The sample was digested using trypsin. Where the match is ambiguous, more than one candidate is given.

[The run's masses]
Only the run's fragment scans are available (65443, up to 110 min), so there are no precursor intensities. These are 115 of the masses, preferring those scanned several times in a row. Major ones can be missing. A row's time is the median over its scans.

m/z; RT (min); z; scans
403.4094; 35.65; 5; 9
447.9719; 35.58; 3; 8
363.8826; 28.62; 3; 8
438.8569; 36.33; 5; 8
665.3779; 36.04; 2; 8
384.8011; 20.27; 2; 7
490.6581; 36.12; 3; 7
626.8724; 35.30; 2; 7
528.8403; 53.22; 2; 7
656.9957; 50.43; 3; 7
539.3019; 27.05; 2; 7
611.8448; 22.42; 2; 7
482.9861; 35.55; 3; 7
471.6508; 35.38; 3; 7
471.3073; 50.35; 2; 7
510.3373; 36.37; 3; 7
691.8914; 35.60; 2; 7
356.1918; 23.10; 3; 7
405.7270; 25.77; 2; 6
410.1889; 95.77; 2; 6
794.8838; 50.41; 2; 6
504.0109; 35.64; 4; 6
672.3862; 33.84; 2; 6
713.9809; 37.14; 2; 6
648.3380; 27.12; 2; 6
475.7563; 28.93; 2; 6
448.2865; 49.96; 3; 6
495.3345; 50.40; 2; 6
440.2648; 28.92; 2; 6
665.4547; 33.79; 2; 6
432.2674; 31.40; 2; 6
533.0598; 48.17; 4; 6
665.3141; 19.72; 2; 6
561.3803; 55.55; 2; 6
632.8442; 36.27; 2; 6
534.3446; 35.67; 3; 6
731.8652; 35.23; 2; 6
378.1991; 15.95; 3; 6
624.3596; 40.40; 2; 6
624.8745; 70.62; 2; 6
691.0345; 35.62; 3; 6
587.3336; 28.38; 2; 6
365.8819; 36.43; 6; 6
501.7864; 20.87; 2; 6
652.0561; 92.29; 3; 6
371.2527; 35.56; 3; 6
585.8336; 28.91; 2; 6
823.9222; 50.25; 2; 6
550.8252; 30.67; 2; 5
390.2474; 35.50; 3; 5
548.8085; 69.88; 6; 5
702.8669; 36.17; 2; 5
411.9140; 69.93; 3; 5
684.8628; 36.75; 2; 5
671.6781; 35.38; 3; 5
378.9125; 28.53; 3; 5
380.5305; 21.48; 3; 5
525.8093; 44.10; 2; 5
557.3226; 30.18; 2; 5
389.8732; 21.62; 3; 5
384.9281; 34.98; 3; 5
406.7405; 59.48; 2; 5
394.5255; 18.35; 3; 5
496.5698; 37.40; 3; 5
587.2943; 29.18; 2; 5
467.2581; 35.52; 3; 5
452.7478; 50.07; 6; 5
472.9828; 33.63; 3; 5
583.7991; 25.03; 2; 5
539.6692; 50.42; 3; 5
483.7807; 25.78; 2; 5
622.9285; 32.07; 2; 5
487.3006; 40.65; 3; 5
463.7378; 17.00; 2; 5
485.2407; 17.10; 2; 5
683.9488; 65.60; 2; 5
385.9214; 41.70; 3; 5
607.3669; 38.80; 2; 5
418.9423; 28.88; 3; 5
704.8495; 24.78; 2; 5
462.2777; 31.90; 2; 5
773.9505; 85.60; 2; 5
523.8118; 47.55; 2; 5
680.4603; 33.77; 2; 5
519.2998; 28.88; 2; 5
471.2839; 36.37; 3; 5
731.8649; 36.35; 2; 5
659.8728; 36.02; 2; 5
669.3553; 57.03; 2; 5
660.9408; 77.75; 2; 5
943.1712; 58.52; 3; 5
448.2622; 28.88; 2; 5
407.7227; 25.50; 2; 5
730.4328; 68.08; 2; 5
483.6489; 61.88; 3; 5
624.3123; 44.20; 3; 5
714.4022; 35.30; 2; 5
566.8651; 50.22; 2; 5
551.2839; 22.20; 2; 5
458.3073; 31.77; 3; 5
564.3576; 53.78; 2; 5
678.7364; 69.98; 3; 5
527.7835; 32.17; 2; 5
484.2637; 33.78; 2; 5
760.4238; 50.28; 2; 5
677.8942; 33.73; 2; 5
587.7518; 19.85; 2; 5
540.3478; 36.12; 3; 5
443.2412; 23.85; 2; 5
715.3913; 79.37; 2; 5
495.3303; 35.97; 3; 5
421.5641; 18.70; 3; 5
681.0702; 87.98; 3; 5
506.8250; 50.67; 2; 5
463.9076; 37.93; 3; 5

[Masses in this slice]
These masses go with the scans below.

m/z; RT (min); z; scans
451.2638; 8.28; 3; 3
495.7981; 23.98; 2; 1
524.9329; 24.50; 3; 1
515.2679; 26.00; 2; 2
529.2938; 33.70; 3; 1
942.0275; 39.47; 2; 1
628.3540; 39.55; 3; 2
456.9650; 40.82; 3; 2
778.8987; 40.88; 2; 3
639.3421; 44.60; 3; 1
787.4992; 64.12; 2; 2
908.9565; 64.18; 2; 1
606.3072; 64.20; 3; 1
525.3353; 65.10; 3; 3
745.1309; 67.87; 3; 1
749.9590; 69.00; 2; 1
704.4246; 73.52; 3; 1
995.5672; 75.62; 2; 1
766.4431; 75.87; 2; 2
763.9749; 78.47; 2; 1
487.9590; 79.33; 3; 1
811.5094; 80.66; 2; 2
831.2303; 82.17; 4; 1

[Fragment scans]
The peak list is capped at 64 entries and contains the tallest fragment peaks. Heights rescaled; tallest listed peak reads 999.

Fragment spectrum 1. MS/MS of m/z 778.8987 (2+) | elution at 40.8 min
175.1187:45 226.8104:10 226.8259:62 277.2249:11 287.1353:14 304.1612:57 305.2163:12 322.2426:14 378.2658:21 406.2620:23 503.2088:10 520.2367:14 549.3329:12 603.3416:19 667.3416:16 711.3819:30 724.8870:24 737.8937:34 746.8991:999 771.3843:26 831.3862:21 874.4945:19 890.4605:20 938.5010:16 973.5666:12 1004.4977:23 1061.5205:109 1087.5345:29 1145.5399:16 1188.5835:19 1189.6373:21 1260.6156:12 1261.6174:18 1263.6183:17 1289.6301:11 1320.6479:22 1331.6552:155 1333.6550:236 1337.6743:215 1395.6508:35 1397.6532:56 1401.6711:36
Leading candidate: [TMTpro]-TM[Oxidation]NLGTVSEER (0.90)
Assigned peaks: 175.1187 -> y1+, 287.1353 -> y2-NH3+, 304.1612 -> y2+, 305.2163 -> intact tag, 378.2658 -> a1+, 406.2620 -> b1+, 503.2088 -> y4-NH3+, 520.2367 -> y4+, 603.3416 -> b3-CH4SO+, 667.3416 -> b3+, 746.8991 -> parent-CH4SO++, 874.4945 -> b6-CH4SO+, 890.4605 -> y8+, 938.5010 -> b6+, 973.5666 -> b7-CH4SO+, 1004.4977 -> y9+, 1087.5345 -> y10-CH4SO+, 1189.6373 -> b9-CH4SO+

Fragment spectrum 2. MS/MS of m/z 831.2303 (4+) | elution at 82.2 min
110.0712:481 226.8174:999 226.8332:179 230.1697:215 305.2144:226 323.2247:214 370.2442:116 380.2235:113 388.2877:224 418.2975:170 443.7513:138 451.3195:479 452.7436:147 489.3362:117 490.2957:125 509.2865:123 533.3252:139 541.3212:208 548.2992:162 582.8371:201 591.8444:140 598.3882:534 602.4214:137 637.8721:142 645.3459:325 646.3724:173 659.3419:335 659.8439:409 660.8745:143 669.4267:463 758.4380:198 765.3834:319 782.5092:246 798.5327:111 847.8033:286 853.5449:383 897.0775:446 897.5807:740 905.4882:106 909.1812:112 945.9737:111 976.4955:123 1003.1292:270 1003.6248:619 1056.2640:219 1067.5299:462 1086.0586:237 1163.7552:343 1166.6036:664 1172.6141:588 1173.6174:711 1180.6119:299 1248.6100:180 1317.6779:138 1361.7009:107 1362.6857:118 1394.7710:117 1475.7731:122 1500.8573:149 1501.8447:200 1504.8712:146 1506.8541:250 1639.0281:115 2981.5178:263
Leading candidate: NEEK[TMTpro]FDLHPDPTK[TMTpro]PLVALAFK[TMTpro] (0.90)
Assigned peaks: 110.0712 -> immonium H, 305.2144 -> intact tag, 451.3195 -> y1+, 598.3882 -> y2+, 659.3419 -> b8++, 659.8439 -> b8++ isotope, 669.4267 -> y3+, 765.3834 -> b10++, 782.5092 -> y4+, 853.5449 -> y5+, 897.0775 -> y11++, 897.5807 -> y11++ isotope, 1003.1292 -> y13++, 1003.6248 -> y13++ isotope, 1067.5299 -> b6+, 1180.6119 -> b7+, 1317.6779 -> b8+

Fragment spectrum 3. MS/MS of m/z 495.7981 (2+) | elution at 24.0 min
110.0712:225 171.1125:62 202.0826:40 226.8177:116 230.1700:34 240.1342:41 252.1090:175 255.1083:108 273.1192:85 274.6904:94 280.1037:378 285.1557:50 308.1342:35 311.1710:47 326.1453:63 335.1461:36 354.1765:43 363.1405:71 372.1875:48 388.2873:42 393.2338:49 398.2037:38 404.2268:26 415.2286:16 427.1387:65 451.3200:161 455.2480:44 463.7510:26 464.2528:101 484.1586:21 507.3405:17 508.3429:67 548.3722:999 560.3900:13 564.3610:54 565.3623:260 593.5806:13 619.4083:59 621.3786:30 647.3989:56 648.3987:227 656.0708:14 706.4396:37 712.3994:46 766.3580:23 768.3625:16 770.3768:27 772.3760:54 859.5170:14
Leading candidate: VANSAPK[TMTpro] (0.98)
Assigned peaks: 171.1125 -> b2+, 255.1083 -> int(ANS-H2O), 273.1192 -> int(ANS), 285.1557 -> b3+, 354.1765 -> b4-H2O+, 372.1875 -> b4+, 451.3200 -> y1+, 548.3722 -> y2+, 619.4083 -> y3+, 706.4396 -> y4+

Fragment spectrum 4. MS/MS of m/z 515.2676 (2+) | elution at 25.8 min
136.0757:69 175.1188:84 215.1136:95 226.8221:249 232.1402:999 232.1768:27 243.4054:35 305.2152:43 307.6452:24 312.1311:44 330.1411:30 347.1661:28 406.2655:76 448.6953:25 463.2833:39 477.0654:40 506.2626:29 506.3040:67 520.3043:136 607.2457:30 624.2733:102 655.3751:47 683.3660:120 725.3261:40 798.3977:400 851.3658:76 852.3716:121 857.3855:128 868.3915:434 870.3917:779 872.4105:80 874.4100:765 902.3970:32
Leading candidate: [TMTpro]-TGGYDGR (0.99)
Assigned peaks: 136.0757 -> immonium Y, 175.1188 -> y1+, 215.1136 -> y2-NH3+, 232.1402 -> y2+, 305.2152 -> intact tag, 330.1411 -> y3-NH3+, 347.1661 -> y3+, 406.2655 -> b1+, 463.2833 -> b2+, 506.2626 -> parent-H2O++, 520.3043 -> b3+, 607.2457 -> y6-NH3+, 624.2733 -> y6+, 655.3751 -> a4+, 683.3660 -> b4+, 798.3977 -> b5+

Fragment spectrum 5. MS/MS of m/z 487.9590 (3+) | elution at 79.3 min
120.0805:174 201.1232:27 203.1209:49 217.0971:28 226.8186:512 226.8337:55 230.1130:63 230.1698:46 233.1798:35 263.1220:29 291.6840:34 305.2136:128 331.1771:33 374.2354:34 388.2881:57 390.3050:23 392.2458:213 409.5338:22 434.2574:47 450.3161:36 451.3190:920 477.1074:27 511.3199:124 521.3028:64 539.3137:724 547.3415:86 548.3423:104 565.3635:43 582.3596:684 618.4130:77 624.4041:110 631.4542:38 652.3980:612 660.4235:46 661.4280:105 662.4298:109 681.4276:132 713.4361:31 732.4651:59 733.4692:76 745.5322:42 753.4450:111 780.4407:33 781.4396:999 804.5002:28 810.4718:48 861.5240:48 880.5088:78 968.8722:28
Leading candidate: [TMTpro]-SFLEVMK[TMTpro] (0.98)
Assigned peaks: 120.0805 -> immonium F, 291.6840 -> y2++, 305.2136 -> intact tag, 392.2458 -> b1+, 451.3190 -> y1+, 511.3199 -> a2+, 521.3028 -> b2-H2O+, 539.3137 -> b2+, 582.3596 -> y2+, 624.4041 -> a3+, 652.3980 -> b3+, 681.4276 -> y3+, 753.4450 -> a4+, 781.4396 -> b4+, 810.4718 -> y4+, 880.5088 -> b5+

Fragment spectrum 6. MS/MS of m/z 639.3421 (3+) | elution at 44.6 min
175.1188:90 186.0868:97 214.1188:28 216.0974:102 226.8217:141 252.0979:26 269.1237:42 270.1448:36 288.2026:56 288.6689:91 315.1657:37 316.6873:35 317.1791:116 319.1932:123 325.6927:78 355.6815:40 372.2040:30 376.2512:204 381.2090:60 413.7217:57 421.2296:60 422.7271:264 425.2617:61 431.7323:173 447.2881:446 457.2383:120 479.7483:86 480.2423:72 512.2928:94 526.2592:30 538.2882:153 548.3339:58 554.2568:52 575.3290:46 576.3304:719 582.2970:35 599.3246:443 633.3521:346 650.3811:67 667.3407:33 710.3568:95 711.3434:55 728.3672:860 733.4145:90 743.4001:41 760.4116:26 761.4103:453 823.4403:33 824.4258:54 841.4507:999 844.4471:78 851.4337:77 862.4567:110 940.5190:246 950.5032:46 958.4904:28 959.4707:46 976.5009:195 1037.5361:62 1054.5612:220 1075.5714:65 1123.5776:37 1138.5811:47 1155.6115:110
Leading candidate: [TMTpro]-AAEGQTNVIESSHLR (0.99)
Assigned peaks: 175.1188 -> y1+, 186.0868 -> int(GQ), 214.1188 -> int(NV), 216.0974 -> int(TN), 288.2026 -> y2+, 315.1657 -> int(TNV), 355.6815 -> y6-H2O++, 376.2512 -> b1+, 421.2296 -> y7++, 425.2617 -> y3+, 447.2881 -> b2+, 512.2928 -> y4+, 548.3339 -> a3+, 576.3304 -> b3+, 582.2970 -> y5-NH3+, 599.3246 -> y5+, 633.3521 -> b4+, 710.3568 -> y6-H2O+, 711.3434 -> y6-NH3+, 728.3672 -> y6+, 733.4145 -> a5+, 743.4001 -> b5-H2O+, 761.4103 -> b5+, 823.4403 -> y7-H2O+, 824.4258 -> y7-NH3+, 841.4507 -> y7+, 844.4471 -> b6-H2O+, 862.4567 -> b6+, 940.5190 -> y8+, 958.4904 -> b7-H2O+, 959.4707 -> b7-NH3+, 976.5009 -> b7+, 1037.5361 -> y9-NH3+, 1054.5612 -> y9+, 1075.5714 -> b8+, 1138.5811 -> y10-NH3+, 1155.6115 -> y10+

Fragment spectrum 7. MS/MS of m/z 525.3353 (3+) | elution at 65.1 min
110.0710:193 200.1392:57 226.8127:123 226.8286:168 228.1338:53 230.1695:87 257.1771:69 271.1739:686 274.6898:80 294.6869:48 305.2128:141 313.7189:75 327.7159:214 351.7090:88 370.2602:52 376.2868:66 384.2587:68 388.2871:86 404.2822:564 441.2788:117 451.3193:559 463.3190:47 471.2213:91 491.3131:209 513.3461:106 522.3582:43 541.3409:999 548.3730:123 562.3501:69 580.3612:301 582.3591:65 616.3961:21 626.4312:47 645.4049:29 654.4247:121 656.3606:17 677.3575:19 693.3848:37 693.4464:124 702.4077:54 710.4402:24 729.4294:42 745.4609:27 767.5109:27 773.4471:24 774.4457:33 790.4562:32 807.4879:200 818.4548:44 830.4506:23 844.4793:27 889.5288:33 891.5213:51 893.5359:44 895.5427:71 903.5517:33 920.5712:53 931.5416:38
Leading candidate: [TMTpro]-VHIINLEK[TMTpro] (0.99)
Assigned peaks: 110.0710 -> immonium H, 200.1392 -> int(IN-CO), 228.1338 -> int(IN), 271.1739 -> b2++, 305.2128 -> intact tag, 327.7159 -> b3++, 376.2868 -> a1+, 384.2587 -> b4++, 404.2822 -> b1+, 441.2788 -> b5++, 451.3193 -> y1+, 513.3461 -> a2+, 541.3409 -> b2+, 562.3501 -> y2-H2O+, 580.3612 -> y2+, 626.4312 -> a3+, 654.4247 -> b3+, 693.4464 -> y3+, 767.5109 -> b4+, 790.4562 -> y4-NH3+, 807.4879 -> y4+, 903.5517 -> y5-NH3+, 920.5712 -> y5+

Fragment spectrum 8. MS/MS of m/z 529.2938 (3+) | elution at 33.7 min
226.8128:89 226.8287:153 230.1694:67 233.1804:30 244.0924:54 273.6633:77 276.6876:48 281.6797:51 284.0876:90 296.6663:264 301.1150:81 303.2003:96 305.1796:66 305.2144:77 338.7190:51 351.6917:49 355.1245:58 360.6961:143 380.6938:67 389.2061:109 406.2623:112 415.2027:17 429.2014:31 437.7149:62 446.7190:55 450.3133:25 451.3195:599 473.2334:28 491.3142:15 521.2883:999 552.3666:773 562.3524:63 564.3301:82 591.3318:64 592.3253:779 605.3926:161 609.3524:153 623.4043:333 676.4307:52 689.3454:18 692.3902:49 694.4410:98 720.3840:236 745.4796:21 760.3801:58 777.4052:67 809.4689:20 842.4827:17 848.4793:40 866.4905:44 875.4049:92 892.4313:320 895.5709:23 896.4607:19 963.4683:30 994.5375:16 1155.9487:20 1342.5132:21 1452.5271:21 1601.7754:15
Leading candidate: [TMTpro]-TDAQGDAATK[TMTpro] (0.99)
Assigned peaks: 244.0924 -> int(GDA), 276.6876 -> y2++, 301.1150 -> int(QGD), 303.2003 -> y3-H2O++, 305.2144 -> intact tag, 338.7190 -> y4-H2O++, 406.2623 -> b1+, 451.3195 -> y1+, 521.2883 -> b2+, 552.3666 -> y2+, 564.3301 -> a3+, 592.3253 -> b3+, 605.3926 -> y3-H2O+, 623.4043 -> y3+, 676.4307 -> y4-H2O+, 692.3902 -> a4+, 694.4410 -> y4+, 720.3840 -> b4+, 760.3801 -> b5-NH3+, 777.4052 -> b5+, 809.4689 -> y5+, 848.4793 -> y6-H2O+, 866.4905 -> y6+, 875.4049 -> b6-NH3+, 892.4313 -> b6+, 963.4683 -> b7+

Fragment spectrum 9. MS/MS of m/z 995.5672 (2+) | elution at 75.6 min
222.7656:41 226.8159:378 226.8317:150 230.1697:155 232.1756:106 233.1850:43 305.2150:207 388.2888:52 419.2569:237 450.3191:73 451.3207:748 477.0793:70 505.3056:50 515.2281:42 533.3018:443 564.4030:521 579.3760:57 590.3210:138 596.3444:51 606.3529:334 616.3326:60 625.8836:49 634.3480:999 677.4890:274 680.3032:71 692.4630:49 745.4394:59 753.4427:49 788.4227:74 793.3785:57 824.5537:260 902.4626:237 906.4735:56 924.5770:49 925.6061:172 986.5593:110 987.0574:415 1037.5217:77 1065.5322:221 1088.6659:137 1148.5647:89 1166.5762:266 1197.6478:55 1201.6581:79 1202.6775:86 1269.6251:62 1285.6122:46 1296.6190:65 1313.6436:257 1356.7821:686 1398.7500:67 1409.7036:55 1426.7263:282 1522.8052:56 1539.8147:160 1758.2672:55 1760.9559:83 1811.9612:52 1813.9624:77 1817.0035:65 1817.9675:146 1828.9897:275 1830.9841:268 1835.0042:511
Leading candidate: [TMTpro]-NNTPGNYTFILK[TMTpro] (0.99)
Assigned peaks: 305.2150 -> intact tag, 419.2569 -> b1+, 451.3207 -> y1+, 505.3056 -> a2+, 533.3018 -> b2+, 564.4030 -> y2+, 606.3529 -> a3+, 616.3326 -> b3-H2O+, 634.3480 -> b3+, 677.4890 -> y3+, 680.3032 -> int(PGNYTF), 788.4227 -> b5+, 824.5537 -> y4+, 902.4626 -> b6+, 925.6061 -> y5+, 986.5593 -> parent-H2O++, 987.0574 -> parent-NH3++, 1065.5322 -> b7+, 1088.6659 -> y6+, 1148.5647 -> b8-H2O+, 1166.5762 -> b8+, 1296.6190 -> b9-NH3+, 1313.6436 -> b9+, 1356.7821 -> y9+, 1409.7036 -> b10-NH3+, 1426.7263 -> b10+, 1539.8147 -> b11+

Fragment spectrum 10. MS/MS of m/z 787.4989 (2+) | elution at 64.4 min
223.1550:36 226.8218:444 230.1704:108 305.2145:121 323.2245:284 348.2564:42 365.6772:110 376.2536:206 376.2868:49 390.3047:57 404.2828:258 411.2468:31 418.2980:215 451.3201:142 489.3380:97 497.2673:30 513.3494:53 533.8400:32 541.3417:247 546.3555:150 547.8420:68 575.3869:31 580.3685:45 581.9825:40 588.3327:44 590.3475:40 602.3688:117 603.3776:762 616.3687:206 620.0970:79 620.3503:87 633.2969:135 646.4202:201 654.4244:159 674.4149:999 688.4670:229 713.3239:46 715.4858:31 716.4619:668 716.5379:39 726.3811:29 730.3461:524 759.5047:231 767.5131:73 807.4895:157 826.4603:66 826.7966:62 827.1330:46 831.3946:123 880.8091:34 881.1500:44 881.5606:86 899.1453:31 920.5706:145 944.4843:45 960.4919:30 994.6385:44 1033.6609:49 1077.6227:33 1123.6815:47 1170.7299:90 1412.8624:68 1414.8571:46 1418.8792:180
The same neutral mass as scan 7, in a different charge state. Recurring here: scan 7's b1+, b2+, b3+, b4+, y1+, y2+, y4+ and y5+.
Leading candidate: [TMTpro]-VHIINLEK[TMTpro] (0.99)
Assigned peaks: 305.2145 -> intact tag, 376.2868 -> a1+, 404.2828 -> b1+, 451.3201 -> y1+, 513.3494 -> a2+, 541.3417 -> b2+, 580.3685 -> y2+, 654.4244 -> b3+, 767.5131 -> b4+, 807.4895 -> y4+, 881.5606 -> b5+, 920.5706 -> y5+, 994.6385 -> b6+, 1033.6609 -> y6+, 1123.6815 -> b7+, 1170.7299 -> y7+

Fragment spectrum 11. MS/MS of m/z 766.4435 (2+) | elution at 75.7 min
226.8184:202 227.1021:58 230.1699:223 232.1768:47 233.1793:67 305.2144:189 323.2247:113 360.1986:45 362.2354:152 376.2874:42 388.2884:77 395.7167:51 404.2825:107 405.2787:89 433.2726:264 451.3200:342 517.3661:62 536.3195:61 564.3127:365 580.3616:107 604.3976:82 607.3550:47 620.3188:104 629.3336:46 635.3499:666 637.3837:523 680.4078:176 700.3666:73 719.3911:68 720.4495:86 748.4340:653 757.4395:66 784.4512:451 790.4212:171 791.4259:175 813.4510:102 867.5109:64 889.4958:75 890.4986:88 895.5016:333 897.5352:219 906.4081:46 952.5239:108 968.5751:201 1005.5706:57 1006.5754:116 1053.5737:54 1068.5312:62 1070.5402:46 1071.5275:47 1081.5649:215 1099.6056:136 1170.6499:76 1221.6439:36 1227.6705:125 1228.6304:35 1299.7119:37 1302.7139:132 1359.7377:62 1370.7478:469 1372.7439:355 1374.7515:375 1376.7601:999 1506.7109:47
Leading candidate: [TMTpro]-GAMALFGEK[TMTpro] (0.99)
Assigned peaks: 305.2144 -> intact tag, 362.2354 -> b1+, 405.2787 -> a2+, 433.2726 -> b2+, 451.3200 -> y1+, 536.3195 -> a3+, 564.3127 -> b3+, 580.3616 -> y2+, 607.3550 -> a4+, 635.3499 -> b4+, 637.3837 -> y3+, 748.4340 -> b5+, 757.4395 -> parent-H2O++, 784.4512 -> y4+, 867.5109 -> a6+, 895.5016 -> b6+, 897.5352 -> y5+, 952.5239 -> b7+, 968.5751 -> y6+, 1053.5737 -> a8+, 1081.5649 -> b8+, 1099.6056 -> y7+, 1170.6499 -> y8+
Probably mixed in: [TMTpro]-GEEVAVLTDAPEVPPPITR [z=3] - 620.3188 -> b3+, 680.4078 -> y6+, 719.3911 -> b4+, 790.4212 -> b5+, 889.4958 -> b6+, 1005.5706 -> y9+

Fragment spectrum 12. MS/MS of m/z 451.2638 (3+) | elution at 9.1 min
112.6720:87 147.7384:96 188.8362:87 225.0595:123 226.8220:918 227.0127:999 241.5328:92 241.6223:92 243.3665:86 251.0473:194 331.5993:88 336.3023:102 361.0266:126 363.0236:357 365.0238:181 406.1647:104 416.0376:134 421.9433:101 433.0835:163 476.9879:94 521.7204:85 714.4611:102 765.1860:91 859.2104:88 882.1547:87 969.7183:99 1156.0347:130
Leading candidate: none found

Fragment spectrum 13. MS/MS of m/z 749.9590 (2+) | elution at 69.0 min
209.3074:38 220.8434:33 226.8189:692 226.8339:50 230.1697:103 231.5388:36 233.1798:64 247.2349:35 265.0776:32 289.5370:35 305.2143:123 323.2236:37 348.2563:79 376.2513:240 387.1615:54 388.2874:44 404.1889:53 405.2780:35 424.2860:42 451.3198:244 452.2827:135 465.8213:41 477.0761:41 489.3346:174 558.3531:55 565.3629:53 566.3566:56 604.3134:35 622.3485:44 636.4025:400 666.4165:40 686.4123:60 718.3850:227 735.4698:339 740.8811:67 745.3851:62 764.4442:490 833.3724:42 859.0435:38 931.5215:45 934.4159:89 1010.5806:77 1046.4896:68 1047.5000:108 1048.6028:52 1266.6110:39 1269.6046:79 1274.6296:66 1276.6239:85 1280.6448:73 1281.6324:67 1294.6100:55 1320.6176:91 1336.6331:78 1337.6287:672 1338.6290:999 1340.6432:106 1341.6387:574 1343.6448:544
Leading candidate: [TMTpro]-AIFVPTDK[TMTpro] (0.75)
Assigned peaks: 305.2143 -> intact tag, 348.2563 -> a1+, 376.2513 -> b1+, 451.3198 -> y1+, 489.3346 -> b2+, 636.4025 -> b3+, 735.4698 -> b4+, 764.4442 -> y4+, 1010.5806 -> y6+, 1048.6028 -> b7+

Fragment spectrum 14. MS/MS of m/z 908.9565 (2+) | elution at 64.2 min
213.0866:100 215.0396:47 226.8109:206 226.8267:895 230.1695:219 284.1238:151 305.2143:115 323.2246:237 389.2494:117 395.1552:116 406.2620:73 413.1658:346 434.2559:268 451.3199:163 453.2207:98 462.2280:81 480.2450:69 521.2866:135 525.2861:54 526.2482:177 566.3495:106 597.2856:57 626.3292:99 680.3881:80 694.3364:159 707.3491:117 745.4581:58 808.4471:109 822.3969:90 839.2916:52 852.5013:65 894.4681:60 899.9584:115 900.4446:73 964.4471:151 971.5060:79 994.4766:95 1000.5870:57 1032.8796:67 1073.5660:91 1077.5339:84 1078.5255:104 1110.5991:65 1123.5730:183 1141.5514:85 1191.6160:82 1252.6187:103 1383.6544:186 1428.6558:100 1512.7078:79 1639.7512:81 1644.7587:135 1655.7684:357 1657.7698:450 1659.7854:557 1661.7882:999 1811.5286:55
Leading candidate: [TMTpro]-EMEQTAFSAELTR (0.99)
Assigned peaks: 305.2143 -> intact tag, 389.2494 -> y3+, 406.2620 -> a1+, 434.2559 -> b1+, 694.3364 -> b3+, 822.3969 -> b4+, 894.4681 -> y8+, 899.9584 -> parent-H2O++, 900.4446 -> parent-NH3++, 994.4766 -> b6+, 1123.5730 -> y10+, 1141.5514 -> b7+, 1252.6187 -> y11+, 1383.6544 -> y12+, 1428.6558 -> b10+

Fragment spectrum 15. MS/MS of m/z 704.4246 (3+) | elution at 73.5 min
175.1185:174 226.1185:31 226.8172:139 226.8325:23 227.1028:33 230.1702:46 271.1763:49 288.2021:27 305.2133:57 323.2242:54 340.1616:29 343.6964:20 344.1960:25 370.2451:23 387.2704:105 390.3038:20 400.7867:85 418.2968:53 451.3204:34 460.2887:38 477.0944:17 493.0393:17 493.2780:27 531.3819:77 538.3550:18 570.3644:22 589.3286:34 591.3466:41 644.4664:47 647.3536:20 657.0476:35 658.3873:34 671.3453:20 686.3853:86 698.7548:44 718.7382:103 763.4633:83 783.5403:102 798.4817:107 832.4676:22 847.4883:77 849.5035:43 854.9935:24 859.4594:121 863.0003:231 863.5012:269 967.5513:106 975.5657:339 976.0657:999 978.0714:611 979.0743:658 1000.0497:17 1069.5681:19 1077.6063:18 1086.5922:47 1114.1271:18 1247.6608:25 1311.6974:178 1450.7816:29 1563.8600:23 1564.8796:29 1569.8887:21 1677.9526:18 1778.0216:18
Leading candidate: [TMTpro]-ILLRPQNISNAAEVIR (0.99)
Assigned peaks: 175.1185 -> y1+, 271.1763 -> y2-NH3+, 288.2021 -> y2+, 305.2133 -> intact tag, 340.1616 -> int(PQN), 370.2451 -> y3-NH3+, 387.2704 -> y3+, 390.3038 -> a1+, 400.7867 -> b4++, 418.2968 -> b1+, 531.3819 -> b2+, 570.3644 -> b7++, 644.4664 -> b3+, 647.3536 -> y12-H2O++, 658.3873 -> y6+, 698.7548 -> parent-NH3+++, 783.5403 -> b4-NH3+, 798.4817 -> b12++, 847.4883 -> y15++, 859.4594 -> y8+, 863.0003 -> b13++, 863.5012 -> b13++ isotope, 1069.5681 -> y10-NH3+, 1086.5922 -> y10+, 1311.6974 -> y12+, 1450.7816 -> y13-NH3+, 1563.8600 -> y14-NH3+

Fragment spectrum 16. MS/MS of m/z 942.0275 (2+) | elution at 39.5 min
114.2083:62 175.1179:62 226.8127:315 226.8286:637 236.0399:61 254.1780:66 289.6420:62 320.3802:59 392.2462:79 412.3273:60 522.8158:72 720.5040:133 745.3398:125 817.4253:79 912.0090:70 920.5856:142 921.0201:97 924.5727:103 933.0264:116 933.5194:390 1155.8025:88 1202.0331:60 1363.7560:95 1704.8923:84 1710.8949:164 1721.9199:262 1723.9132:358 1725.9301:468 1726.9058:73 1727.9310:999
Leading candidate: [TMTpro]-SQGQEEAEK[TMTpro]LR (0.99)
Assigned peaks: 175.1179 -> y1+, 392.2462 -> b1+, 720.5040 -> y3+, 920.5856 -> y5+, 933.0264 -> parent-H2O++, 933.5194 -> parent-NH3++, 1363.7560 -> y9+

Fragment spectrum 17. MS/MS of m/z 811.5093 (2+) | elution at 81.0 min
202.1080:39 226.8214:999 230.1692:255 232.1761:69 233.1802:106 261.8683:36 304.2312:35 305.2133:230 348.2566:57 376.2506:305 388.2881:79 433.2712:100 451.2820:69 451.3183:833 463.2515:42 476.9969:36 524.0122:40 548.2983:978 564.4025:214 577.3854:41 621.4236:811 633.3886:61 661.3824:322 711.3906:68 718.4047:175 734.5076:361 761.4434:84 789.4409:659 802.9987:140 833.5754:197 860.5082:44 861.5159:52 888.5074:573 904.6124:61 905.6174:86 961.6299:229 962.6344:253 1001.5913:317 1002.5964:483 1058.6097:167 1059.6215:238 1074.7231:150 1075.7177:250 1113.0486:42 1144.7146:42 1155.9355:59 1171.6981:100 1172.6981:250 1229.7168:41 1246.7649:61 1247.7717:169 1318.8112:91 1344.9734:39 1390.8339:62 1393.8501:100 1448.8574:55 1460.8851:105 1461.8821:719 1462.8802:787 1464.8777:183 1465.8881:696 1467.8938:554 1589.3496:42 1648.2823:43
Leading candidate: [TMTpro]-AGDIGAVIGLK[TMTpro] (0.99)
Assigned peaks: 305.2133 -> intact tag, 348.2566 -> a1+, 376.2506 -> b1+, 433.2712 -> b2+, 451.3183 -> y1+, 548.2983 -> b3+, 564.4025 -> y2+, 621.4236 -> y3+, 633.3886 -> a4+, 661.3824 -> b4+, 718.4047 -> b5+, 734.5076 -> y4+, 761.4434 -> a6+, 789.4409 -> b6+, 802.9987 -> parent-NH3++, 833.5754 -> y5+, 860.5082 -> a7+, 888.5074 -> b7+, 904.6124 -> y6+, 961.6299 -> y7+, 962.6344 -> y7+ isotope, 1001.5913 -> b8+, 1058.6097 -> b9+, 1074.7231 -> y8+, 1171.6981 -> b10+, 1246.7649 -> y10+

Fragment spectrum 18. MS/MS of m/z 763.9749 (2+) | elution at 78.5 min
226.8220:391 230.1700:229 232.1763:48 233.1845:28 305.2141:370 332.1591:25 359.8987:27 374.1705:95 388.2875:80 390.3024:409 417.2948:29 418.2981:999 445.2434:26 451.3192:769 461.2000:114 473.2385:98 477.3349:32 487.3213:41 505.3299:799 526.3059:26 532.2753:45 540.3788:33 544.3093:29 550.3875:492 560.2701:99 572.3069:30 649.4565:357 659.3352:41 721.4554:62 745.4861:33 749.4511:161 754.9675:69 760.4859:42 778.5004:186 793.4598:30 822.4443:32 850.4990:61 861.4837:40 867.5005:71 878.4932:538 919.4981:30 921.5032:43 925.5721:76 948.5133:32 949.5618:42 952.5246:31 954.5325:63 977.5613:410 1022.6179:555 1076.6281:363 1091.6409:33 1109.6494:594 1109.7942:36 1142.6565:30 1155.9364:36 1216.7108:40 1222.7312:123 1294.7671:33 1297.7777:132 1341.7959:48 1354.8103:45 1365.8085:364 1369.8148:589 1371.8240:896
Leading candidate: [TMTpro]-ISPFEVVK[TMTpro] (0.99)
Assigned peaks: 305.2141 -> intact tag, 332.1591 -> int(SPF), 374.1705 -> int(PFE), 390.3024 -> a1+, 418.2981 -> b1+, 451.3192 -> y1+, 461.2000 -> int(SPFE), 473.2385 -> int(PFEV), 477.3349 -> a2+, 487.3213 -> b2-H2O+, 505.3299 -> b2+, 550.3875 -> y2+, 572.3069 -> int(PFEVV), 649.4565 -> y3+, 721.4554 -> a4+, 749.4511 -> b4+, 754.9675 -> parent-H2O++, 760.4859 -> y4-H2O+, 778.5004 -> y4+, 850.4990 -> a5+, 878.4932 -> b5+, 925.5721 -> y5+, 949.5618 -> a6+, 977.5613 -> b6+, 1022.6179 -> y6+, 1076.6281 -> b7+, 1091.6409 -> y7-H2O+, 1109.6494 -> y7+

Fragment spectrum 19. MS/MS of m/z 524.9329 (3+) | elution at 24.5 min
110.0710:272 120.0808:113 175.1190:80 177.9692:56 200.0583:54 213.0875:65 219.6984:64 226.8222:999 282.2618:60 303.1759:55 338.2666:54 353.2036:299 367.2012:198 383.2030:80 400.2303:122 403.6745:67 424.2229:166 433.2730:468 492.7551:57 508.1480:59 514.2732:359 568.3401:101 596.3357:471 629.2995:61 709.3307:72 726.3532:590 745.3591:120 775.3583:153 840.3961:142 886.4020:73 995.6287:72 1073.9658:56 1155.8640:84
Leading candidate: [TMTpro]-QYHNPDNPQR (0.99)
Assigned peaks: 110.0710 -> immonium H, 175.1190 -> y1+, 213.0875 -> int(PD), 303.1759 -> y2+, 367.2012 -> b3++, 383.2030 -> y3-NH3+, 400.2303 -> y3+, 424.2229 -> b4++, 433.2730 -> b1+, 514.2732 -> y4+, 568.3401 -> a2+, 596.3357 -> b2+, 629.2995 -> y5+, 709.3307 -> y6-NH3+, 726.3532 -> y6+, 840.3961 -> y7+

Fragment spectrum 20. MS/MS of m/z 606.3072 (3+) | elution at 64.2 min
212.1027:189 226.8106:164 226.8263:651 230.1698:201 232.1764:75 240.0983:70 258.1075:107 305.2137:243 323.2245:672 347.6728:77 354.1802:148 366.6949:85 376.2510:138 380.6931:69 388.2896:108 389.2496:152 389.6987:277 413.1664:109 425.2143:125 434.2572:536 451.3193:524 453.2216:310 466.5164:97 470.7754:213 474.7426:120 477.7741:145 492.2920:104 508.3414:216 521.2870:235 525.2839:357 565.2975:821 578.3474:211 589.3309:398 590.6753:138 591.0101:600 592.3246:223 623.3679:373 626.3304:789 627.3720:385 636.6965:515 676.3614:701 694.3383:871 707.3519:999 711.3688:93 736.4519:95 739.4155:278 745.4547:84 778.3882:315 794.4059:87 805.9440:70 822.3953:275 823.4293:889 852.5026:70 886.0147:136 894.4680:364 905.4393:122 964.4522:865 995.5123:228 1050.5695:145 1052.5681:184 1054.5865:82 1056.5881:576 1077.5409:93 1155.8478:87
Same neutral mass as scan 14, at another charge and at about the same time. The peaks in common include scan 14's b1+, b3+, b4+, y3+ and y8+.
Leading candidate: [TMTpro]-EMEQTAFSAELTR (0.99)
Assigned peaks: 305.2137 -> intact tag, 389.2496 -> y3+, 434.2572 -> b1+, 565.2975 -> b2+, 589.3309 -> y5+, 676.3614 -> y6+, 694.3383 -> b3+, 794.4059 -> a4+, 822.3953 -> b4+, 823.4293 -> y7+, 894.4680 -> y8+, 905.4393 -> b5-H2O+, 995.5123 -> y9+

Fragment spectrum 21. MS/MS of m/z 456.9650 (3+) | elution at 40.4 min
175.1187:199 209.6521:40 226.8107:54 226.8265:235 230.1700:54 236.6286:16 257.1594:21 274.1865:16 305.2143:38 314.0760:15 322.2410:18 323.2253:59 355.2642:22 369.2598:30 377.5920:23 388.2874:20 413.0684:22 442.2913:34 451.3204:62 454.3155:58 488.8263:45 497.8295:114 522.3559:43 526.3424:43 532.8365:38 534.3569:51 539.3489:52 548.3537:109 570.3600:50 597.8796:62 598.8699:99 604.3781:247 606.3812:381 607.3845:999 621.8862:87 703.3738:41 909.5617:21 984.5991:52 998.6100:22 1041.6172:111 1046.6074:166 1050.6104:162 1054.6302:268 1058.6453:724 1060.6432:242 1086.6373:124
Leading candidate: [TMTpro]-K[TMTpro]LGSTVR (0.90)
Assigned peaks: 175.1187 -> y1+, 257.1594 -> y2-NH3+, 274.1865 -> y2+, 305.2143 -> intact tag, 369.2598 -> b1++, 454.3155 -> b3++, 488.8263 -> b4-H2O++, 497.8295 -> b4++, 539.3489 -> b5-H2O++, 548.3537 -> b5++

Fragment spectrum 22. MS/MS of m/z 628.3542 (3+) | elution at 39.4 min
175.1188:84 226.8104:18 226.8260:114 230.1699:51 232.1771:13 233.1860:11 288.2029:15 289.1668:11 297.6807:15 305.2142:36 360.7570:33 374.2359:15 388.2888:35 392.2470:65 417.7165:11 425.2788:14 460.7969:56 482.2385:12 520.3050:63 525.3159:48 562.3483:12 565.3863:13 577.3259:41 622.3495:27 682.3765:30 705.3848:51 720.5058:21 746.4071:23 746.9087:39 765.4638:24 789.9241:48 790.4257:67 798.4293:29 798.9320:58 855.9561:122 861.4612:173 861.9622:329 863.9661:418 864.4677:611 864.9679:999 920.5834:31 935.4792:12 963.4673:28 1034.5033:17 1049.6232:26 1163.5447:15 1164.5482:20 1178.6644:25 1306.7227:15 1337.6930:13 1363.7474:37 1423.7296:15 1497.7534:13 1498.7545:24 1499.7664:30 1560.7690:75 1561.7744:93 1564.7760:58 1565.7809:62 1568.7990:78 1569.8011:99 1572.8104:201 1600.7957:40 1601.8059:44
Same neutral mass as scan 16, at another charge and at about the same time. Shared peaks include scan 16's b1+, y1+, y3+, y5+ and y9+.
Leading candidate: [TMTpro]-SQGQEEAEK[TMTpro]LR (0.99)
Assigned peaks: 175.1188 -> y1+, 288.2029 -> y2+, 305.2142 -> intact tag, 360.7570 -> y3++, 392.2470 -> b1+, 425.2788 -> y4++, 460.7969 -> y5++, 520.3050 -> b2+, 525.3159 -> y6++, 577.3259 -> b3+, 622.3495 -> parent-H2O+++, 682.3765 -> y9++, 705.3848 -> b4+, 720.5058 -> y3+, 746.4071 -> y10++, 746.9087 -> y10++ isotope, 789.9241 -> b9-NH3++, 790.4257 -> b9-NH3++ isotope, 798.4293 -> b9++, 920.5834 -> y5+, 935.4792 -> a6+, 963.4673 -> b6+, 1034.5033 -> b7+, 1049.6232 -> y6+, 1163.5447 -> b8+, 1164.5482 -> b8+ isotope, 1178.6644 -> y7+, 1306.7227 -> y8+, 1363.7474 -> y9+

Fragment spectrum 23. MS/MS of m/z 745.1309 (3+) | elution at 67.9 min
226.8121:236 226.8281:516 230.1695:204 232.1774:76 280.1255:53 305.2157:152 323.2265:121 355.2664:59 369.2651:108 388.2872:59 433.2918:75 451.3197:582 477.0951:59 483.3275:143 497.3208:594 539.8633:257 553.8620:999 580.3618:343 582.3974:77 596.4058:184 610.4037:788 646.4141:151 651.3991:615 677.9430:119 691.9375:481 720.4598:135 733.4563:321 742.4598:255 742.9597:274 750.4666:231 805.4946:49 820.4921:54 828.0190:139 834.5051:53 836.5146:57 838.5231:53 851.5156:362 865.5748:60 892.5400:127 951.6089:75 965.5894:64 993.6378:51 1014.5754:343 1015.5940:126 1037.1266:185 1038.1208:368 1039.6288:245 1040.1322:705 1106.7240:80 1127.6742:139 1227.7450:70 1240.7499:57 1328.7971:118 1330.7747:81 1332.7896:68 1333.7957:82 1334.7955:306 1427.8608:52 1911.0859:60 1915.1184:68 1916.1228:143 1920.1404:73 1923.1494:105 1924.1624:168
Leading candidate: [TMTpro]-K[TMTpro]QQLLYTVAEK[TMTpro] (0.99)
Assigned peaks: 305.2157 -> intact tag, 369.2651 -> b1++, 433.2918 -> b2++, 451.3197 -> y1+, 497.3208 -> b3++, 553.8620 -> b4++, 580.3618 -> y2+, 610.4037 -> b5++, 651.3991 -> y3+, 691.9375 -> b6++, 733.4563 -> b7-H2O++, 742.4598 -> b7++, 742.9597 -> b7++ isotope, 750.4666 -> y4+, 851.5156 -> y5+, 865.5748 -> b2+, 993.6378 -> b3+, 1014.5754 -> y6+, 1106.7240 -> b4+, 1240.7499 -> y8+

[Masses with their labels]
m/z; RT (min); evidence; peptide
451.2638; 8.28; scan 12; unknown
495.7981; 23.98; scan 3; VANSAPK[TMTpro]
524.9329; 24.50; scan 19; [TMTpro]-QYHNPDNPQR
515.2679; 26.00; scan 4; [TMTpro]-TGGYDGR
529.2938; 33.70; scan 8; [TMTpro]-TDAQGDAATK[TMTpro]
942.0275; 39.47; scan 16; [TMTpro]-SQGQEEAEK[TMTpro]LR
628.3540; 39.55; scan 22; [TMTpro]-SQGQEEAEK[TMTpro]LR
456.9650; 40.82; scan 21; [TMTpro]-K[TMTpro]LGSTVR
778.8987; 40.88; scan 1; [TMTpro]-TM[Oxidation]NLGTVSEER
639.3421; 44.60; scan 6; [TMTpro]-AAEGQTNVIESSHLR
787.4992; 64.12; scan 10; [TMTpro]-VHIINLEK[TMTpro]
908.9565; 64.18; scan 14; [TMTpro]-EMEQTAFSAELTR
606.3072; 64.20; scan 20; [TMTpro]-EMEQTAFSAELTR
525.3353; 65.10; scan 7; [TMTpro]-VHIINLEK[TMTpro]
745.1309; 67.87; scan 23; [TMTpro]-K[TMTpro]QQLLYTVAEK[TMTpro]
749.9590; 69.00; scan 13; [TMTpro]-AIFVPTDK[TMTpro] (uncertain)
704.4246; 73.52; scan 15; [TMTpro]-ILLRPQNISNAAEVIR
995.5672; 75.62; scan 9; [TMTpro]-NNTPGNYTFILK[TMTpro]
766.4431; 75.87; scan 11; [TMTpro]-GAMALFGEK[TMTpro]
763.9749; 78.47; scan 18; [TMTpro]-ISPFEVVK[TMTpro]
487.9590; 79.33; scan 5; [TMTpro]-SFLEVMK[TMTpro]
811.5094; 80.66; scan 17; [TMTpro]-AGDIGAVIGLK[TMTpro]
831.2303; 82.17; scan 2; NEEK[TMTpro]FDLHPDPTK[TMTpro]PLVALAFK[TMTpro]